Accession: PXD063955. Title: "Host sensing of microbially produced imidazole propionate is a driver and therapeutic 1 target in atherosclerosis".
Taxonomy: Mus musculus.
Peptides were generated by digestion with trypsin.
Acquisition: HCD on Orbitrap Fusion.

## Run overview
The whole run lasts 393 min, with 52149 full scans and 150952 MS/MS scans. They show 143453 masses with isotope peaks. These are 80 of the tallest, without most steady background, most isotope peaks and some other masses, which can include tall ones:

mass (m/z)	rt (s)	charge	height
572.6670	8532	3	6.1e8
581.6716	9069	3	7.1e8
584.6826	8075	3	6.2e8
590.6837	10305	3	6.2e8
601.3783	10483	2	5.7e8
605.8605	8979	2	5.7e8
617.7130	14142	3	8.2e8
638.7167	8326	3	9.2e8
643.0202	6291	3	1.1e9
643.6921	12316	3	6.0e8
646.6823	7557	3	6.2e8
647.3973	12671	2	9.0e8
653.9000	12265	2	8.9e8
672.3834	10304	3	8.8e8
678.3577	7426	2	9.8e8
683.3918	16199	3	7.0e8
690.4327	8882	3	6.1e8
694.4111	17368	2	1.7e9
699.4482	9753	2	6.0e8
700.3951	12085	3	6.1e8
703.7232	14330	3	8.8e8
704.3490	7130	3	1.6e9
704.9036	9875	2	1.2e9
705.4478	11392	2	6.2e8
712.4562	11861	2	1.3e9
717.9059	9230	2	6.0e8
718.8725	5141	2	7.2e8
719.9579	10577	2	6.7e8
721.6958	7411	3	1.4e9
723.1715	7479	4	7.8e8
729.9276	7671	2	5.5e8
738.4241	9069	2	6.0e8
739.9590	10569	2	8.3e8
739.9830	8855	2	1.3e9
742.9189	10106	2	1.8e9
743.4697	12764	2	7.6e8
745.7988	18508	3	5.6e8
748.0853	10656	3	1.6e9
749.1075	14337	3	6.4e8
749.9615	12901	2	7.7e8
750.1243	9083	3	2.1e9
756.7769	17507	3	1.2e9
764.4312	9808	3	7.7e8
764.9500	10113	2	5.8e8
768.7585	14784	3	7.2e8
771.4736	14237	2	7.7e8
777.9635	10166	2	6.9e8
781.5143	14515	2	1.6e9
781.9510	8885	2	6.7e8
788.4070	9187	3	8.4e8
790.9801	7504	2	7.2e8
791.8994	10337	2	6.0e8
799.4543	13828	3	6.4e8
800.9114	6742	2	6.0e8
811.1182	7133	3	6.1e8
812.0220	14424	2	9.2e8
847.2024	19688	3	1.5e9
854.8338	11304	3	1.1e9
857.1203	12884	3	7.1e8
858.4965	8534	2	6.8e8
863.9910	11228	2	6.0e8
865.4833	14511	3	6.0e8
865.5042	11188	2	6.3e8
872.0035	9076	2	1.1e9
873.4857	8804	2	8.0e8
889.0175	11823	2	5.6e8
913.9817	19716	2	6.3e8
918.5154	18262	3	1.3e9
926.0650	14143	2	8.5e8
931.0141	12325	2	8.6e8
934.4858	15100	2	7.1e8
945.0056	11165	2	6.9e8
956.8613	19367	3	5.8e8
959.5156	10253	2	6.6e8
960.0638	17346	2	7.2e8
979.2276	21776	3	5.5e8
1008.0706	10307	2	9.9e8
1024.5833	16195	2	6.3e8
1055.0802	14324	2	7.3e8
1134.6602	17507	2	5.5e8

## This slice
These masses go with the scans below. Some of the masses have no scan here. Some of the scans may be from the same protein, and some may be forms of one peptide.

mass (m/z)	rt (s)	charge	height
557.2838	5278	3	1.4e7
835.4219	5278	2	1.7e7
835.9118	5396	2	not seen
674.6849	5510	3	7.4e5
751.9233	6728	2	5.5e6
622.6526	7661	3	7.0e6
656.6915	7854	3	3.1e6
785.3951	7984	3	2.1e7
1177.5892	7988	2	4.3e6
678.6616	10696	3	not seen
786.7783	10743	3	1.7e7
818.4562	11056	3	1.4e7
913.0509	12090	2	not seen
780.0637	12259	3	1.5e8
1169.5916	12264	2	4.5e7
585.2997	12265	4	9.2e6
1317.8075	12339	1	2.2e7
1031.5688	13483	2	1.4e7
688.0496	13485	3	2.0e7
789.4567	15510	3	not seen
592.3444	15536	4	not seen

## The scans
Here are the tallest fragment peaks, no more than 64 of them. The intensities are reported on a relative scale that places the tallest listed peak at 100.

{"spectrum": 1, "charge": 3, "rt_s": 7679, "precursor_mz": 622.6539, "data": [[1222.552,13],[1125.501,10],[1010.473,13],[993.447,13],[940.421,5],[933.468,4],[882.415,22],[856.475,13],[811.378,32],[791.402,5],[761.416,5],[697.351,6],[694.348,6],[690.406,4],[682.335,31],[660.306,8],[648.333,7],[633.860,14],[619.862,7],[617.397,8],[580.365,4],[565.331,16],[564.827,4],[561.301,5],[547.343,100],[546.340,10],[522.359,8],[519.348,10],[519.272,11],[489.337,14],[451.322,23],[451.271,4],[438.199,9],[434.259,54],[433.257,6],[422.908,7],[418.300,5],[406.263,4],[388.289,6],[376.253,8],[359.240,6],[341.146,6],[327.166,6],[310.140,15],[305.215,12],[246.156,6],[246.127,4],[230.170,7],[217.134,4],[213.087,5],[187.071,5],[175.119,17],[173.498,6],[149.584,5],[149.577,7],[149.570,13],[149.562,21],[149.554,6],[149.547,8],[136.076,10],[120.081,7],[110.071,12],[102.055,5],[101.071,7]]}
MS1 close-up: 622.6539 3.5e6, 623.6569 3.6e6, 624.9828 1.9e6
Ranked matches:
* [TMTpro]-ELPPDQAEYC[Carbamidomethyl]IAR [very strong, 99%]
Fragment assignments:
547.343  b2
434.259  b1
811.378  y6
682.335  y5
882.415  y7
175.119  y1
310.140  internal PPD
1222.552  y10
993.447  y8-NH3
1010.473  y8
856.475  b5
305.215  whole tag
519.272  y4
136.076  Imm-Y
1125.501  y9
519.348  a2
438.199  internal PPDQ
660.306  y11++
101.071  Imm-Q
341.146  internal PDQ
246.156  y2
359.240  y3
102.055  Imm-E
213.087  internal PD
933.468  p++
406.263  a1

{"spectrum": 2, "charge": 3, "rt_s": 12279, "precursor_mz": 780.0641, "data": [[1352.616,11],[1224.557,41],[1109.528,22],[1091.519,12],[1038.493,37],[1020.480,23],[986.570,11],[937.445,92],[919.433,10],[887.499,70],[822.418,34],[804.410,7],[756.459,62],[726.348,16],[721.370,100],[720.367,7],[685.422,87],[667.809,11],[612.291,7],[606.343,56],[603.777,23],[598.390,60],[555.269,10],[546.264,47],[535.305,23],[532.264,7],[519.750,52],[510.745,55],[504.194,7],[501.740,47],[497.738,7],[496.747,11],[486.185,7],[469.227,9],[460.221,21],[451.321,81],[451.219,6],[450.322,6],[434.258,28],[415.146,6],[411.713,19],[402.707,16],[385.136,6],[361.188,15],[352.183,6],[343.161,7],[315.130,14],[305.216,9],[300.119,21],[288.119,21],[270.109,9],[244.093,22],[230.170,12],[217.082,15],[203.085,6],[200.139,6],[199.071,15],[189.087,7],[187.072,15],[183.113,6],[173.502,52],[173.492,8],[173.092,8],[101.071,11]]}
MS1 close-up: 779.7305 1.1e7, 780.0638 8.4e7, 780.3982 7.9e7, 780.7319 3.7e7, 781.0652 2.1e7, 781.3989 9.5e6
Ranked matches:
* [TMTpro]-ETADTDTADQVMASFK[TMTpro] [very strong, 99%]
Fragment assignments:
721.370  b4
937.445  b6
685.422  y3
451.321  y1
887.499  y5
756.459  y4
598.390  y2
606.343  b3
1224.557  b9
1038.493  b7
822.418  b5
434.258  b1
535.305  b2
1020.480  b7-H2O
244.093  internal DQ
1109.528  b8
288.119  internal TAD
199.071  internal DT-H2O
187.072  internal AD
217.082  internal DT
315.130  internal ADQ
1091.519  b8-H2O
986.570  y6
101.071  Imm-Q
1352.616  b10
919.433  b6-H2O
270.109  internal TAD-H2O
305.216  whole tag
173.092  internal TA
343.161  internal DQV
804.410  b5-H2O
189.087  internal DT-CO
203.085  internal MA

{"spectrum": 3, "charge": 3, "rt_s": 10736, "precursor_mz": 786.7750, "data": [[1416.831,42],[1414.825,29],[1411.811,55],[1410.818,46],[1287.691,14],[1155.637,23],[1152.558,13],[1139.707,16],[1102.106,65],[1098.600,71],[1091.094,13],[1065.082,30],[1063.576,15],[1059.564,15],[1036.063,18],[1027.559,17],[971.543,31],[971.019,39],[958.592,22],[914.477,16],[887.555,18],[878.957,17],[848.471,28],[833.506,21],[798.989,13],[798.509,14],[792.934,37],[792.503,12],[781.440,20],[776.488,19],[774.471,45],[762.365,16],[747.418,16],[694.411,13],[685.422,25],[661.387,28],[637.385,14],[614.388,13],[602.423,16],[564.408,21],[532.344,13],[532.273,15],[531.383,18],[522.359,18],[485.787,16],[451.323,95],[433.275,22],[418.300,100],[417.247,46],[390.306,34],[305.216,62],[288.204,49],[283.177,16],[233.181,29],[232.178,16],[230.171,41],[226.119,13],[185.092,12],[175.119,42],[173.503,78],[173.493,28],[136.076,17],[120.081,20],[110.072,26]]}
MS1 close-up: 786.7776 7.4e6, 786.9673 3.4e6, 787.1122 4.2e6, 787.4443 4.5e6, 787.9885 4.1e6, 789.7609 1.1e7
Ranked matches:
* [TMTpro]-ILAGDK[TMTpro]NYITEDELR [very strong, 99%]
Fragment assignments:
418.300  b1
305.216  whole tag
288.204  y2
417.247  y3
774.471  b5
175.119  y1
971.019  y14++
792.934  y10++
390.306  a1
971.543  b12++
531.383  b2
1036.063  b13++
1027.559  b13-NH3++
878.957  y12++
136.076  Imm-Y
914.477  y13++
602.423  b3
762.365  y6
532.273  y4
1152.558  y9
798.989  b9++
Likely co-fragmented peptide: [TMTpro]-VDIDTPQVDVHGPDLK[TMTpro], charge 3, m/z 786.11; its peaks: y1 451.323, y2 564.408, b4 747.418, y4 776.488, y5 833.506, b5 848.471

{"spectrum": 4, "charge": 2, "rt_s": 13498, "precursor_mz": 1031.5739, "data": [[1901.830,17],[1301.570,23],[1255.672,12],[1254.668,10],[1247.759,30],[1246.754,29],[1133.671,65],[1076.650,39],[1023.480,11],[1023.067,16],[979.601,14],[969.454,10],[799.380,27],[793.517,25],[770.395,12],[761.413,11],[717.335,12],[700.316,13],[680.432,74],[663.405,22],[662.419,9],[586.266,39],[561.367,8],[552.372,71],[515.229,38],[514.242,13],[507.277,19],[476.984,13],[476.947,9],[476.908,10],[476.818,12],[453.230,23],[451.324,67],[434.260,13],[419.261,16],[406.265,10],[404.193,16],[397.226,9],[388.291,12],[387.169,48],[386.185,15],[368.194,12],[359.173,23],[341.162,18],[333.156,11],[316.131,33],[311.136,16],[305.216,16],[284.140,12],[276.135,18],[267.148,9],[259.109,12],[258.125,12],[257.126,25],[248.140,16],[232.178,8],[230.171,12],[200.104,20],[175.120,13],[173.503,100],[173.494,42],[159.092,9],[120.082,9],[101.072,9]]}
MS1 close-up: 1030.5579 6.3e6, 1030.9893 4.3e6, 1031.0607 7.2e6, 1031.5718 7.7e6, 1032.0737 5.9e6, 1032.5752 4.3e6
Ranked matches:
* QFGAQANVIGPWIQTK[TMTpro] [very strong, 99%]
Fragment assignments:
680.432  y3
552.372  y2
451.324  y1
1133.671  y7
387.169  b4-NH3
1076.650  y6
586.266  b6-NH3
515.229  b5-NH3
316.131  b3-NH3
1247.759  y8 isotope
1246.754  y8
799.380  b8-NH3
257.126  internal GAQ
793.517  y4
663.405  y3-NH3
200.104  internal AQ
341.162  internal GPW
276.135  b2
305.216  whole tag
1023.067  p-NH3++
248.140  a2
404.193  b4
386.185  b4-H2O
979.601  y5
700.316  b7-NH3
514.242  b5-H2O
284.140  internal PW
259.109  b2-NH3
258.125  b2-H2O
717.335  b7
333.156  b3
101.072  a1
662.419  y3-H2O
159.092  Imm-W
397.226  internal PWI
120.082  Imm-F

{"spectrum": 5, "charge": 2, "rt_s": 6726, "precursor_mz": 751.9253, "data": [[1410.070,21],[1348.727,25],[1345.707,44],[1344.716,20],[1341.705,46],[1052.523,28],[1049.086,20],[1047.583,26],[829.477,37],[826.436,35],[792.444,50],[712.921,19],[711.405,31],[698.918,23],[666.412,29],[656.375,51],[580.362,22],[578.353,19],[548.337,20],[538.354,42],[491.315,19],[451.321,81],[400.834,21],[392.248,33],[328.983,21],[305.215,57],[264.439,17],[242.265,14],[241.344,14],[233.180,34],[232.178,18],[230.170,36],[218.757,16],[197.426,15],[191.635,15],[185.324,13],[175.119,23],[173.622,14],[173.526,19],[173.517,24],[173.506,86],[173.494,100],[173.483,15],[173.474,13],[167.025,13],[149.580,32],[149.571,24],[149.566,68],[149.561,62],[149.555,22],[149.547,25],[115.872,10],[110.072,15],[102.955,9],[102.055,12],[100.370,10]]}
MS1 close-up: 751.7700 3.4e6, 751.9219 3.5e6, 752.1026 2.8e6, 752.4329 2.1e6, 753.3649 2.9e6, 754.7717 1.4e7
Ranked matches:
* [TMTpro]-SVSVDMEK[TMTpro] [very strong, 99%]
Fragment assignments:
451.321  y1
305.215  whole tag
792.444  b5
826.436  y4
392.248  b1
711.405  y3
1052.523  b7
580.362  y2
491.315  b2
578.353  b3
102.055  Imm-E

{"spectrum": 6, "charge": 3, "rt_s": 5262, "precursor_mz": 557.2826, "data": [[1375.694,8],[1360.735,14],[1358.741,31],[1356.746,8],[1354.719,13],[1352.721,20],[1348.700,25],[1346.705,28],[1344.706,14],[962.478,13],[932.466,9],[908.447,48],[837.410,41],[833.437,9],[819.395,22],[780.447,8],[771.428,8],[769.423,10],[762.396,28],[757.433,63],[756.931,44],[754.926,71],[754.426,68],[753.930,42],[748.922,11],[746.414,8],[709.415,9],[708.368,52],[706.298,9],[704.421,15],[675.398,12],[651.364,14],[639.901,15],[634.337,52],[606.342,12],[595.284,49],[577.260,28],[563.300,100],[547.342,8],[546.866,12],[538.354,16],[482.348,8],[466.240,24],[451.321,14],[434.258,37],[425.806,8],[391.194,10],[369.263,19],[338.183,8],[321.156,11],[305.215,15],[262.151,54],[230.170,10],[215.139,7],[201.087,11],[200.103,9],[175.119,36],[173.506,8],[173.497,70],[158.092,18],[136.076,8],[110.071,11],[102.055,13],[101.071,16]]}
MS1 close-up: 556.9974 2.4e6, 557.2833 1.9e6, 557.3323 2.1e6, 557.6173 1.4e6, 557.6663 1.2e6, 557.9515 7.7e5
Ranked matches:
* [TMTpro]-EEAQAEIEQYR [very strong, 99%]
Fragment assignments:
563.300  b2
634.337  b3
708.368  y5
595.284  y4
908.447  y7
837.410  y6
434.258  b1
175.119  y1
762.396  b4
466.240  y3
819.395  y6-H2O
158.092  y1-NH3
101.071  Imm-Q
305.215  whole tag
962.478  b6
102.055  Imm-E
606.342  a3
321.156  y2-NH3
833.437  b5
136.076  Imm-Y
338.183  y2

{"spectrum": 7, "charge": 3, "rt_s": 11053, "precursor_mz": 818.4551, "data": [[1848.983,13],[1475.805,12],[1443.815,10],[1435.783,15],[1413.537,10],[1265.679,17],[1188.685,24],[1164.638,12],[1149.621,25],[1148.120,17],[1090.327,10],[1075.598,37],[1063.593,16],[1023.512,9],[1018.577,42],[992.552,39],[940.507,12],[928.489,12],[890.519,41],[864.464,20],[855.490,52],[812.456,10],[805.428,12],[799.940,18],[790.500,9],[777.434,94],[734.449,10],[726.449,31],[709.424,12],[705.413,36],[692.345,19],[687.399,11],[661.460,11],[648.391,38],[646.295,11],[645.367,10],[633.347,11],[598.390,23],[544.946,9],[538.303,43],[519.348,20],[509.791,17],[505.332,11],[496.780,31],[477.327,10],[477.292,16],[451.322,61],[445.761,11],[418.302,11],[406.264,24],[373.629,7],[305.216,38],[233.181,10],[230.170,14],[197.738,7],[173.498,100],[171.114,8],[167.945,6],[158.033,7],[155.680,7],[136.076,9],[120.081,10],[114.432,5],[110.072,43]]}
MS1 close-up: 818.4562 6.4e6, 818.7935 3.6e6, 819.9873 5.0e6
Ranked matches:
* [TMTpro]-TIEEIQGLTTAHEQFK[TMTpro] [very strong, 99%]
Fragment assignments:
777.434  b4
451.322  y1
855.490  y4
110.072  Imm-H
1018.577  b6
890.519  b5
992.552  y5
305.216  whole tag
648.391  b3
1075.598  b7
726.449  y3
496.780  y5++
406.264  b1
1188.685  b8
598.390  y2
864.464  b13++
519.348  b2
799.940  b12++
1265.679  y8
1063.593  y6
1435.783  y10
1164.638  y7
709.424  y3-NH3
928.489  b14++
633.347  y8++
812.456  p-H2O+++
120.081  Imm-F
1443.815  b11-H2O
171.114  internal GL

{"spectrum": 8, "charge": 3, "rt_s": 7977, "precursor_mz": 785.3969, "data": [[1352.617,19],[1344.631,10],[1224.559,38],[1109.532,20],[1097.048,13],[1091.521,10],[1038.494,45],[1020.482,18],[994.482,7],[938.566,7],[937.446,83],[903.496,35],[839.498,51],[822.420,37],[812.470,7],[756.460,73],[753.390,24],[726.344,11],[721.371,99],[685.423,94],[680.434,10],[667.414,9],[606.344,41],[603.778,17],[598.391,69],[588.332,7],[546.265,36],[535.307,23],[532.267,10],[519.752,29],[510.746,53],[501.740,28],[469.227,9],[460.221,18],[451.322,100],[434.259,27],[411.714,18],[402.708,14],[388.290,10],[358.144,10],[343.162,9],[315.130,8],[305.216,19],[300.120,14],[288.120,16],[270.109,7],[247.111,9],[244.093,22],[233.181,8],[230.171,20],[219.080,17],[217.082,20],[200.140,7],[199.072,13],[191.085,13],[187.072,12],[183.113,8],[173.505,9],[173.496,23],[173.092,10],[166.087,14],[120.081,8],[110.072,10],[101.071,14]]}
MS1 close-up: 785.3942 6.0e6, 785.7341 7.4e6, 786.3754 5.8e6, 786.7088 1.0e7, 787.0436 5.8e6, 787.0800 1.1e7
Compared with scan 2, the neutral mass is about 16.00 Da heavier. Shared peaks include that scan's b7, b8, b9, b10, y1, y2, y3 and y4. Shifted by that mass: scan 2's y5 to 903.496.
Ranked matches:
* [TMTpro]-ETADTDTADQVM[Oxidation]ASFK[TMTpro] [very strong, 99%]
Fragment assignments:
451.322  y1
721.371  b4
685.423  y3
937.446  b6
756.460  y4
598.391  y2
839.498  y5-CH4SO
1038.494  b7
606.344  b3
1224.559  b9
822.420  b5
903.496  y5
434.259  b1
535.307  b2
244.093  internal DQ
217.082  internal DT
1109.532  b8
305.216  whole tag
1352.617  b10
1020.482  b7-H2O
219.080  internal M[Oxidation]A
288.120  internal TAD
101.071  Imm-Q
199.072  internal DT-H2O
191.085  internal M[Oxidation]A-CO
187.072  internal AD
1091.521  b8-H2O
173.092  internal TA
343.162  internal DQV
247.111  internal VM[Oxidation]
667.414  y3-H2O
315.130  internal ADQ
120.081  Imm-F
938.566  y6-CH4SO
270.109  internal TAD-H2O
588.332  b3-H2O

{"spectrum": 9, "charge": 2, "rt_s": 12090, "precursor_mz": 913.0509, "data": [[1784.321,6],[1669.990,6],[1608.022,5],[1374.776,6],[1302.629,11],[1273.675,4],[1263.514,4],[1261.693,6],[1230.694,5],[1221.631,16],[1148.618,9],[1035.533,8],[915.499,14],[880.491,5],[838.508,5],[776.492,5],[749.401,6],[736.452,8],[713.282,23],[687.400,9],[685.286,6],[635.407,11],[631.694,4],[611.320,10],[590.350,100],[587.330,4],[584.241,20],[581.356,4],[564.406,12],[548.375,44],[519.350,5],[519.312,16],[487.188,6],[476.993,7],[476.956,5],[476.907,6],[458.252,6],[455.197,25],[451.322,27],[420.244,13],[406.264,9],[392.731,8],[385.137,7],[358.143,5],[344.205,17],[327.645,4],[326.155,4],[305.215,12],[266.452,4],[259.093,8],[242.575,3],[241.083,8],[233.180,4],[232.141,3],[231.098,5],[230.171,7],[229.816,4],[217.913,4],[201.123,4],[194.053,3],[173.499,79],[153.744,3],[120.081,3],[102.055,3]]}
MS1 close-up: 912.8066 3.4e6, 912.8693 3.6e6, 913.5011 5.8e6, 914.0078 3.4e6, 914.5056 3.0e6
Ranked matches:
* [TMTpro]-TISEGENLLLK[TMTpro] [strong, 90%]
Fragment assignments:
451.322  y1
564.406  y2
305.215  whole tag
1148.618  b8
406.264  b1
1035.533  b7
1261.693  b9
1374.776  b10
519.350  b2
102.055  Imm-E

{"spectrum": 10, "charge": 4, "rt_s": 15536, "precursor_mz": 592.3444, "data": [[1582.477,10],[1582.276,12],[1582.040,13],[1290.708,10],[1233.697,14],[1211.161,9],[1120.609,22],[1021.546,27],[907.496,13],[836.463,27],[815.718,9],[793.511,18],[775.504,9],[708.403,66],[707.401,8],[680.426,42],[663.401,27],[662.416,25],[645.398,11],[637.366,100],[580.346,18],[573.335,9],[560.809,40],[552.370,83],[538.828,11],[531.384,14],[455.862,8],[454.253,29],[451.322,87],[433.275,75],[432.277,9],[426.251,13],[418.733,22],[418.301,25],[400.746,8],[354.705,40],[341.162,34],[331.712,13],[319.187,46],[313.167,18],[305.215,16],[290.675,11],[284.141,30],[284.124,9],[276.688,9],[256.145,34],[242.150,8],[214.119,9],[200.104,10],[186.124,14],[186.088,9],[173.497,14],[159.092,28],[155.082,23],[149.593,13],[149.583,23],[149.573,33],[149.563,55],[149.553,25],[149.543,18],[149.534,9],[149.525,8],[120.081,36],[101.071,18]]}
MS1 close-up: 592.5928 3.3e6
Against scan 4, this peptide measures about 304.22 Da heavier. Recurring here: scan 4's y1, y2, y3 and y4. Shifted by that mass: scan 4's b2 to 580.346, b3 to 637.366, b4 to 708.403, b7 to 1021.546.
Ranked matches:
* [TMTpro]-QFGAQANVIGPWIQTK[TMTpro] [very strong, 99%]
Fragment assignments:
637.366  b3
451.322  y1
552.370  y2
433.275  b1
708.403  b4
680.426  y3
120.081  Imm-F
341.162  internal GPW
256.145  internal PW-CO
284.141  internal PW
159.092  Imm-W
1021.546  b7
663.401  y3-NH3
836.463  b5
662.416  y3-H2O
155.082  internal GP
1120.609  b8
793.511  y4
101.071  Imm-Q
580.346  b2
305.215  whole tag
186.124  internal NV-CO
1233.697  b9
331.712  y3-H2O++
907.496  b6
538.828  y6++
1290.708  b10
200.104  internal AQ
214.119  internal NV
276.688  y2++
775.504  y4-H2O
186.088  internal AN
242.150  internal IQ

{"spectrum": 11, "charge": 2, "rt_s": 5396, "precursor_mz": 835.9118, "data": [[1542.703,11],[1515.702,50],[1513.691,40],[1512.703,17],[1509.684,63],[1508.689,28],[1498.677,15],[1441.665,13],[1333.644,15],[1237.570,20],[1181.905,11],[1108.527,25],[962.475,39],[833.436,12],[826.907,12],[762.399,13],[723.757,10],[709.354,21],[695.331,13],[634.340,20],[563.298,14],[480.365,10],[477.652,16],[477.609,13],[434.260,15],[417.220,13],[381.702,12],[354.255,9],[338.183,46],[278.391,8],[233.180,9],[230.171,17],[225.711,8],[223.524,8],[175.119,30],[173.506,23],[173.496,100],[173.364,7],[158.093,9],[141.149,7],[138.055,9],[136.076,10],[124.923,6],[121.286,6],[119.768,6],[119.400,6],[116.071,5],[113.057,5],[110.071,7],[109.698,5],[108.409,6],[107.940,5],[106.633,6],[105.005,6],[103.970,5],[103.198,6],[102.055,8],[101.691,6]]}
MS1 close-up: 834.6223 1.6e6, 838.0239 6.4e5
Compared with scan 6, this peptide measures about 0.98 Da heavier. Shared peaks include scan 6's b1, b2, b3, b4, b5, b6, y1 and y2. Moved by the same mass: scan 6's y5 to 709.354.
Ranked matches:
* [TMTpro]-EEAQAEIEQ[Deamidated]YR [very strong, 98%]
Fragment assignments:
338.183  y2
962.475  b6
175.119  y1
1108.527  y9
709.354  y5
634.340  b3
1237.570  y10
434.260  b1
1333.644  b9
563.298  b2
762.399  b4
826.907  p-H2O++
833.436  b5
136.076  Imm-Y
158.093  y1-NH3
102.055  Imm-E

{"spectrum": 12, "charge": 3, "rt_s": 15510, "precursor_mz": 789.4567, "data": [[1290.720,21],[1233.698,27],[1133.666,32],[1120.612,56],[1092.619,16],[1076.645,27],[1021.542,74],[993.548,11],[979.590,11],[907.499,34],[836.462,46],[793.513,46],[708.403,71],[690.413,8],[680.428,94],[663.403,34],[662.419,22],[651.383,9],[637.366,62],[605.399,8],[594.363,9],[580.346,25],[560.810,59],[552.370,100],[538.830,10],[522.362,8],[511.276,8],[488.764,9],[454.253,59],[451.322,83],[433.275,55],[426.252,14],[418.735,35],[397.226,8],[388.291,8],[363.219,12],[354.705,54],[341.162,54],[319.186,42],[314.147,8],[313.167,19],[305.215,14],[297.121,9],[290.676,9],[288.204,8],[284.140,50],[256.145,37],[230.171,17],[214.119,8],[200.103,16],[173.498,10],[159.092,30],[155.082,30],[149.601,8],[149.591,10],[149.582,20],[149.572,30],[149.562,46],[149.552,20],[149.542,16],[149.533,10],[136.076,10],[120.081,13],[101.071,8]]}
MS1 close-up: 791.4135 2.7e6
Same neutral mass as scan 10, at another charge and at about the same time. Recurring here: scan 10's b8, b9, b10, y1, y2, y3, y4 and y6++.
Ranked matches:
* [TMTpro]-QFGAQANVIGPWIQTK[TMTpro] [very strong, 99%]
Fragment assignments:
552.370  y2
680.428  y3
451.322  y1
1021.542  b7
708.403  b4
637.366  b3
1120.612  b8
433.275  b1
341.162  internal GPW
284.140  internal PW
836.462  b5
793.513  y4
256.145  internal PW-CO
663.403  y3-NH3
907.499  b6
1133.666  y7
155.082  internal GP
159.092  Imm-W
1076.645  y6
1233.698  b9
580.346  b2
662.419  y3-H2O
1290.720  b10
200.103  internal AQ
1092.619  a8
305.215  whole tag
120.081  Imm-F
979.590  y5
993.548  a7
538.830  y6++
314.147  internal QAN
214.119  internal NV
101.071  Imm-Q
397.226  internal PWI

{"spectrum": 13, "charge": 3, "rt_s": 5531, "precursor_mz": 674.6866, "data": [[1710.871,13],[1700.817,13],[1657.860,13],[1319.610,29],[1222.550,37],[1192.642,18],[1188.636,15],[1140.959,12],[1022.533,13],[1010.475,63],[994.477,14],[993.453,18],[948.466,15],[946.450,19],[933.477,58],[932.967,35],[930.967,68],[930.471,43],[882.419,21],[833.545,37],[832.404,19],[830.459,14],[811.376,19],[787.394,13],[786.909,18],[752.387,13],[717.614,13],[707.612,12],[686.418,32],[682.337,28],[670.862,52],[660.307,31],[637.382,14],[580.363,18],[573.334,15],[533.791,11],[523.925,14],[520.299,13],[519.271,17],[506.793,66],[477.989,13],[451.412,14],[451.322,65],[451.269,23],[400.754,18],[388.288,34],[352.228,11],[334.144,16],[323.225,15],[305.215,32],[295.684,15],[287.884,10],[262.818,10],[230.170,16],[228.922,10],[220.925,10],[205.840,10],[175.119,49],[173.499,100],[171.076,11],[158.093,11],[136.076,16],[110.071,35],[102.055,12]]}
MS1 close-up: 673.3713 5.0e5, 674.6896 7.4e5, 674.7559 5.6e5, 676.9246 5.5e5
Compared with scan 1, this peptide measures about 156.10 Da heavier. Shared peaks include scan 1's y1, y4, y5, y6, y7, y8, y10 and y11++.
Ranked matches:
* [TMTpro]-RELPPDQAEYC[Carbamidomethyl]IAR [very strong, 99%]
Fragment assignments:
506.793  b6++
1010.475  y8
670.862  b9++
175.119  y1
1222.550  y10
305.215  whole tag
686.418  b3-NH3
660.307  y11++
1319.610  y11
682.337  y5
882.419  y7
832.404  b11++
811.376  y6
400.754  b4++
993.453  y8-NH3
519.271  y4
136.076  Imm-Y
295.684  b2++
573.334  b2-NH3
752.387  b10++
102.055  Imm-E
158.093  y1-NH3
352.228  b3++

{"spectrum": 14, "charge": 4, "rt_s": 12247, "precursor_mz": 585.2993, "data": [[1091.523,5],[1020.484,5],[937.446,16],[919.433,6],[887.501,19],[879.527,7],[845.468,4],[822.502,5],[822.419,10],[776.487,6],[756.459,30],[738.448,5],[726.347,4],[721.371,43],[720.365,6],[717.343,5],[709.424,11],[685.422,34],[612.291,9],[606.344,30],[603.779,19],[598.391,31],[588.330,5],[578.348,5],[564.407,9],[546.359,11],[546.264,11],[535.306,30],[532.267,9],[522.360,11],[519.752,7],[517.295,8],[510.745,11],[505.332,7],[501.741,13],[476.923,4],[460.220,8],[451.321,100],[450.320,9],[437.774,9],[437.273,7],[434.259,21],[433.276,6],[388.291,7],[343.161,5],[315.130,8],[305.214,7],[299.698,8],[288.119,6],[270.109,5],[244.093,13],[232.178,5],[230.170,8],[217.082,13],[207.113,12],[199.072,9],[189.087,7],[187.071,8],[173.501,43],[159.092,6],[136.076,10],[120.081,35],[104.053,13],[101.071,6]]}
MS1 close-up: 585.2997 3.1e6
The same neutral mass as scan 2, in a different charge state. The peaks in common include scan 2's b4, b5, b6, y1, y2, y3, y4 and y5.
Ranked matches:
* [TMTpro]-ETADTDTADQVMASFK[TMTpro] [very strong, 99%]
Fragment assignments:
451.321  y1
721.371  b4
120.081  Imm-F
685.422  y3
598.391  y2
756.459  y4
606.344  b3
535.306  b2
434.259  b1
887.501  y5
937.446  b6
217.082  internal DT
104.053  Imm-M
244.093  internal DQ
822.419  b5
199.072  internal DT-H2O
299.698  y2++
315.130  internal ADQ
517.295  b2-H2O
187.071  internal AD
189.087  internal DT-CO
305.214  whole tag
288.119  internal TAD
919.433  b6-H2O
101.071  Imm-Q
343.161  internal DQV
270.109  internal TAD-H2O
1091.523  b8-H2O
588.330  b3-H2O
578.348  a3
1020.484  b7-H2O
738.448  y4-H2O
Likely co-fragmented peptide: [TMTpro]-QIYIGPPDIK[TMTpro], charge 3, m/z 584.69; its peaks: b2 546.359, y2 564.407, b3 709.424, y4 776.487, b4 822.502, b5 879.527

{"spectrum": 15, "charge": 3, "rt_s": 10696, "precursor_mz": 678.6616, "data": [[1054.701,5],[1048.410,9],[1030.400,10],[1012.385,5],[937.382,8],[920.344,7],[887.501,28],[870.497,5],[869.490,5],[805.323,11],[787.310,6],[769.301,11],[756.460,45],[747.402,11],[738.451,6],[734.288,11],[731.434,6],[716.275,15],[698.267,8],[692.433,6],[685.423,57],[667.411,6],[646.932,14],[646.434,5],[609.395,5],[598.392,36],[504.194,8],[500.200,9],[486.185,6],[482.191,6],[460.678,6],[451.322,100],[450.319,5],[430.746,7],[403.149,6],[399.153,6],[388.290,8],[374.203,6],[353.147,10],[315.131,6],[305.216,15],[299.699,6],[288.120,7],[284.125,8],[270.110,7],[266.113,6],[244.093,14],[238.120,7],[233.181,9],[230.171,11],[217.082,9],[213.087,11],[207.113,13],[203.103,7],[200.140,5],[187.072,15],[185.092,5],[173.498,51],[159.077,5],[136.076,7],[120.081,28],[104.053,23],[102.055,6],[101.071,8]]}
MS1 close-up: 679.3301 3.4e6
Compared with scan 14, this peptide measures about 304.21 Da lighter. The peaks in common include that scan's y1, y2, y2++, y3, y4 and y5.
Ranked matches:
* ETADTDTADQVMASFK[TMTpro] [very strong, 99%]
Fragment assignments:
451.322  y1
685.423  y3
756.460  y4
598.392  y2
120.081  Imm-F
887.501  y5
104.053  Imm-M
187.072  internal AD
716.275  b7-H2O
305.216  whole tag
244.093  internal DQ
805.323  b8
213.087  b2-H2O
734.288  b7
1030.400  b10-H2O
1048.410  b10
500.200  b5-H2O
217.082  internal DT
101.071  Imm-Q
284.125  b3-H2O
270.110  internal TAD-H2O
920.344  b9
288.120  internal TAD
203.103  a2
399.153  b4-H2O
738.451  y4-H2O
315.131  internal ADQ
102.055  a1
403.149  internal ADTD
787.310  b8-H2O
299.699  y2++
667.411  y3-H2O
870.497  y5-H2O isotope
869.490  y5-H2O
159.077  internal AS

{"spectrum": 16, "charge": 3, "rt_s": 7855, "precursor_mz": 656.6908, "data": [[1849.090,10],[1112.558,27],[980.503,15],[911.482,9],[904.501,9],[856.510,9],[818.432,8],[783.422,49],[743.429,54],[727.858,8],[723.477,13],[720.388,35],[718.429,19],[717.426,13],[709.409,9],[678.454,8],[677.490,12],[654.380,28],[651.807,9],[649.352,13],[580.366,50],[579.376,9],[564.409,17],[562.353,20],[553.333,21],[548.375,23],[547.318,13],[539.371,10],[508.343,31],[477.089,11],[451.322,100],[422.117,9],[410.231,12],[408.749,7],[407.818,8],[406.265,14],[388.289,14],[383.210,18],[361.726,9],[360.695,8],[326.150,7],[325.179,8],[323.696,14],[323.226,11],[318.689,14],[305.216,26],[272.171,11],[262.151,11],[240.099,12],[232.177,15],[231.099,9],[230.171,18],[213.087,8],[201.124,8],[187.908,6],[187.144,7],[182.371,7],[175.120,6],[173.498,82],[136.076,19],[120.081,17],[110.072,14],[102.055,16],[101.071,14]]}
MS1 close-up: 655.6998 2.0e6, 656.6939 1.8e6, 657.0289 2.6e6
Ranked matches:
* [TMTpro]-TFTEQSNIYEK[TMTpro] [very strong, 99%]
Fragment assignments:
451.322  y1
743.429  y3
580.366  y2
783.422  b4
654.380  b3
1112.558  b7
305.216  whole tag
553.333  b2
562.353  y2-H2O
136.076  Imm-Y
120.081  Imm-F
102.055  Imm-E
980.503  b6-H2O
101.071  Imm-Q
406.265  b1
911.482  b5
856.510  y4

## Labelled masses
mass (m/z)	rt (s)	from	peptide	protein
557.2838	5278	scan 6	[TMTpro]-EEAQAEIEQYR	Atp6v1g1
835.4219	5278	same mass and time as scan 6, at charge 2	[TMTpro]-EEAQAEIEQYR	Atp6v1g1
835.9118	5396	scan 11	[TMTpro]-EEAQAEIEQ[Deamidated]YR	Atp6v1g1
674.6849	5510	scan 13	[TMTpro]-RELPPDQAEYC[Carbamidomethyl]IAR	Actn1 (or a close relative)
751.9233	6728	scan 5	[TMTpro]-SVSVDMEK[TMTpro]	Dst
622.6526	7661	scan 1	[TMTpro]-ELPPDQAEYC[Carbamidomethyl]IAR	Actn1 (or a close relative)
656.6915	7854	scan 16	[TMTpro]-TFTEQSNIYEK[TMTpro]	Dst
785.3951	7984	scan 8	[TMTpro]-ETADTDTADQVM[Oxidation]ASFK[TMTpro]	Actn1
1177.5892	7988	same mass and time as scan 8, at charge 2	[TMTpro]-ETADTDTADQVM[Oxidation]ASFK[TMTpro]	Actn1
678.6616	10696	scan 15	ETADTDTADQVMASFK[TMTpro]	Actn1
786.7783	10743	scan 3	[TMTpro]-ILAGDK[TMTpro]NYITEDELR	Actn1
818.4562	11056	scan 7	[TMTpro]-TIEEIQGLTTAHEQFK[TMTpro]	Actn1
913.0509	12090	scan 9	[TMTpro]-TISEGENLLLK[TMTpro]	Dst
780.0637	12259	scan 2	[TMTpro]-ETADTDTADQVMASFK[TMTpro]	Actn1
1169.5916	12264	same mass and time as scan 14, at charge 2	[TMTpro]-ETADTDTADQVMASFK[TMTpro]	Actn1
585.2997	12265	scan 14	[TMTpro]-ETADTDTADQVMASFK[TMTpro]	Actn1
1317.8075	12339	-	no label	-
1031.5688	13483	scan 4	QFGAQANVIGPWIQTK[TMTpro]	Actn1
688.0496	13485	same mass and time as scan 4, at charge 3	QFGAQANVIGPWIQTK[TMTpro]	Actn1
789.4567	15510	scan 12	[TMTpro]-QFGAQANVIGPWIQTK[TMTpro]	Actn1
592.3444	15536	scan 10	[TMTpro]-QFGAQANVIGPWIQTK[TMTpro]	Actn1

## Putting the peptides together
- Scans 1, 2, 3, 4, 7, 8, 10, 12, 13, 14 and 15: 6 peptides of Alpha-actinin-1 (Actn1, Q7TPR4). These scans cover residues 540-555, 634-649 and 819-863 of its 892 residues. 2 of the peptides could also come from a close relative.
- Scans 5, 9 and 16: 3 peptides of Dystonin (Dst, Q91ZU6). These scans cover residues 4826-4847 and 5912-5919 of its 7393 residues.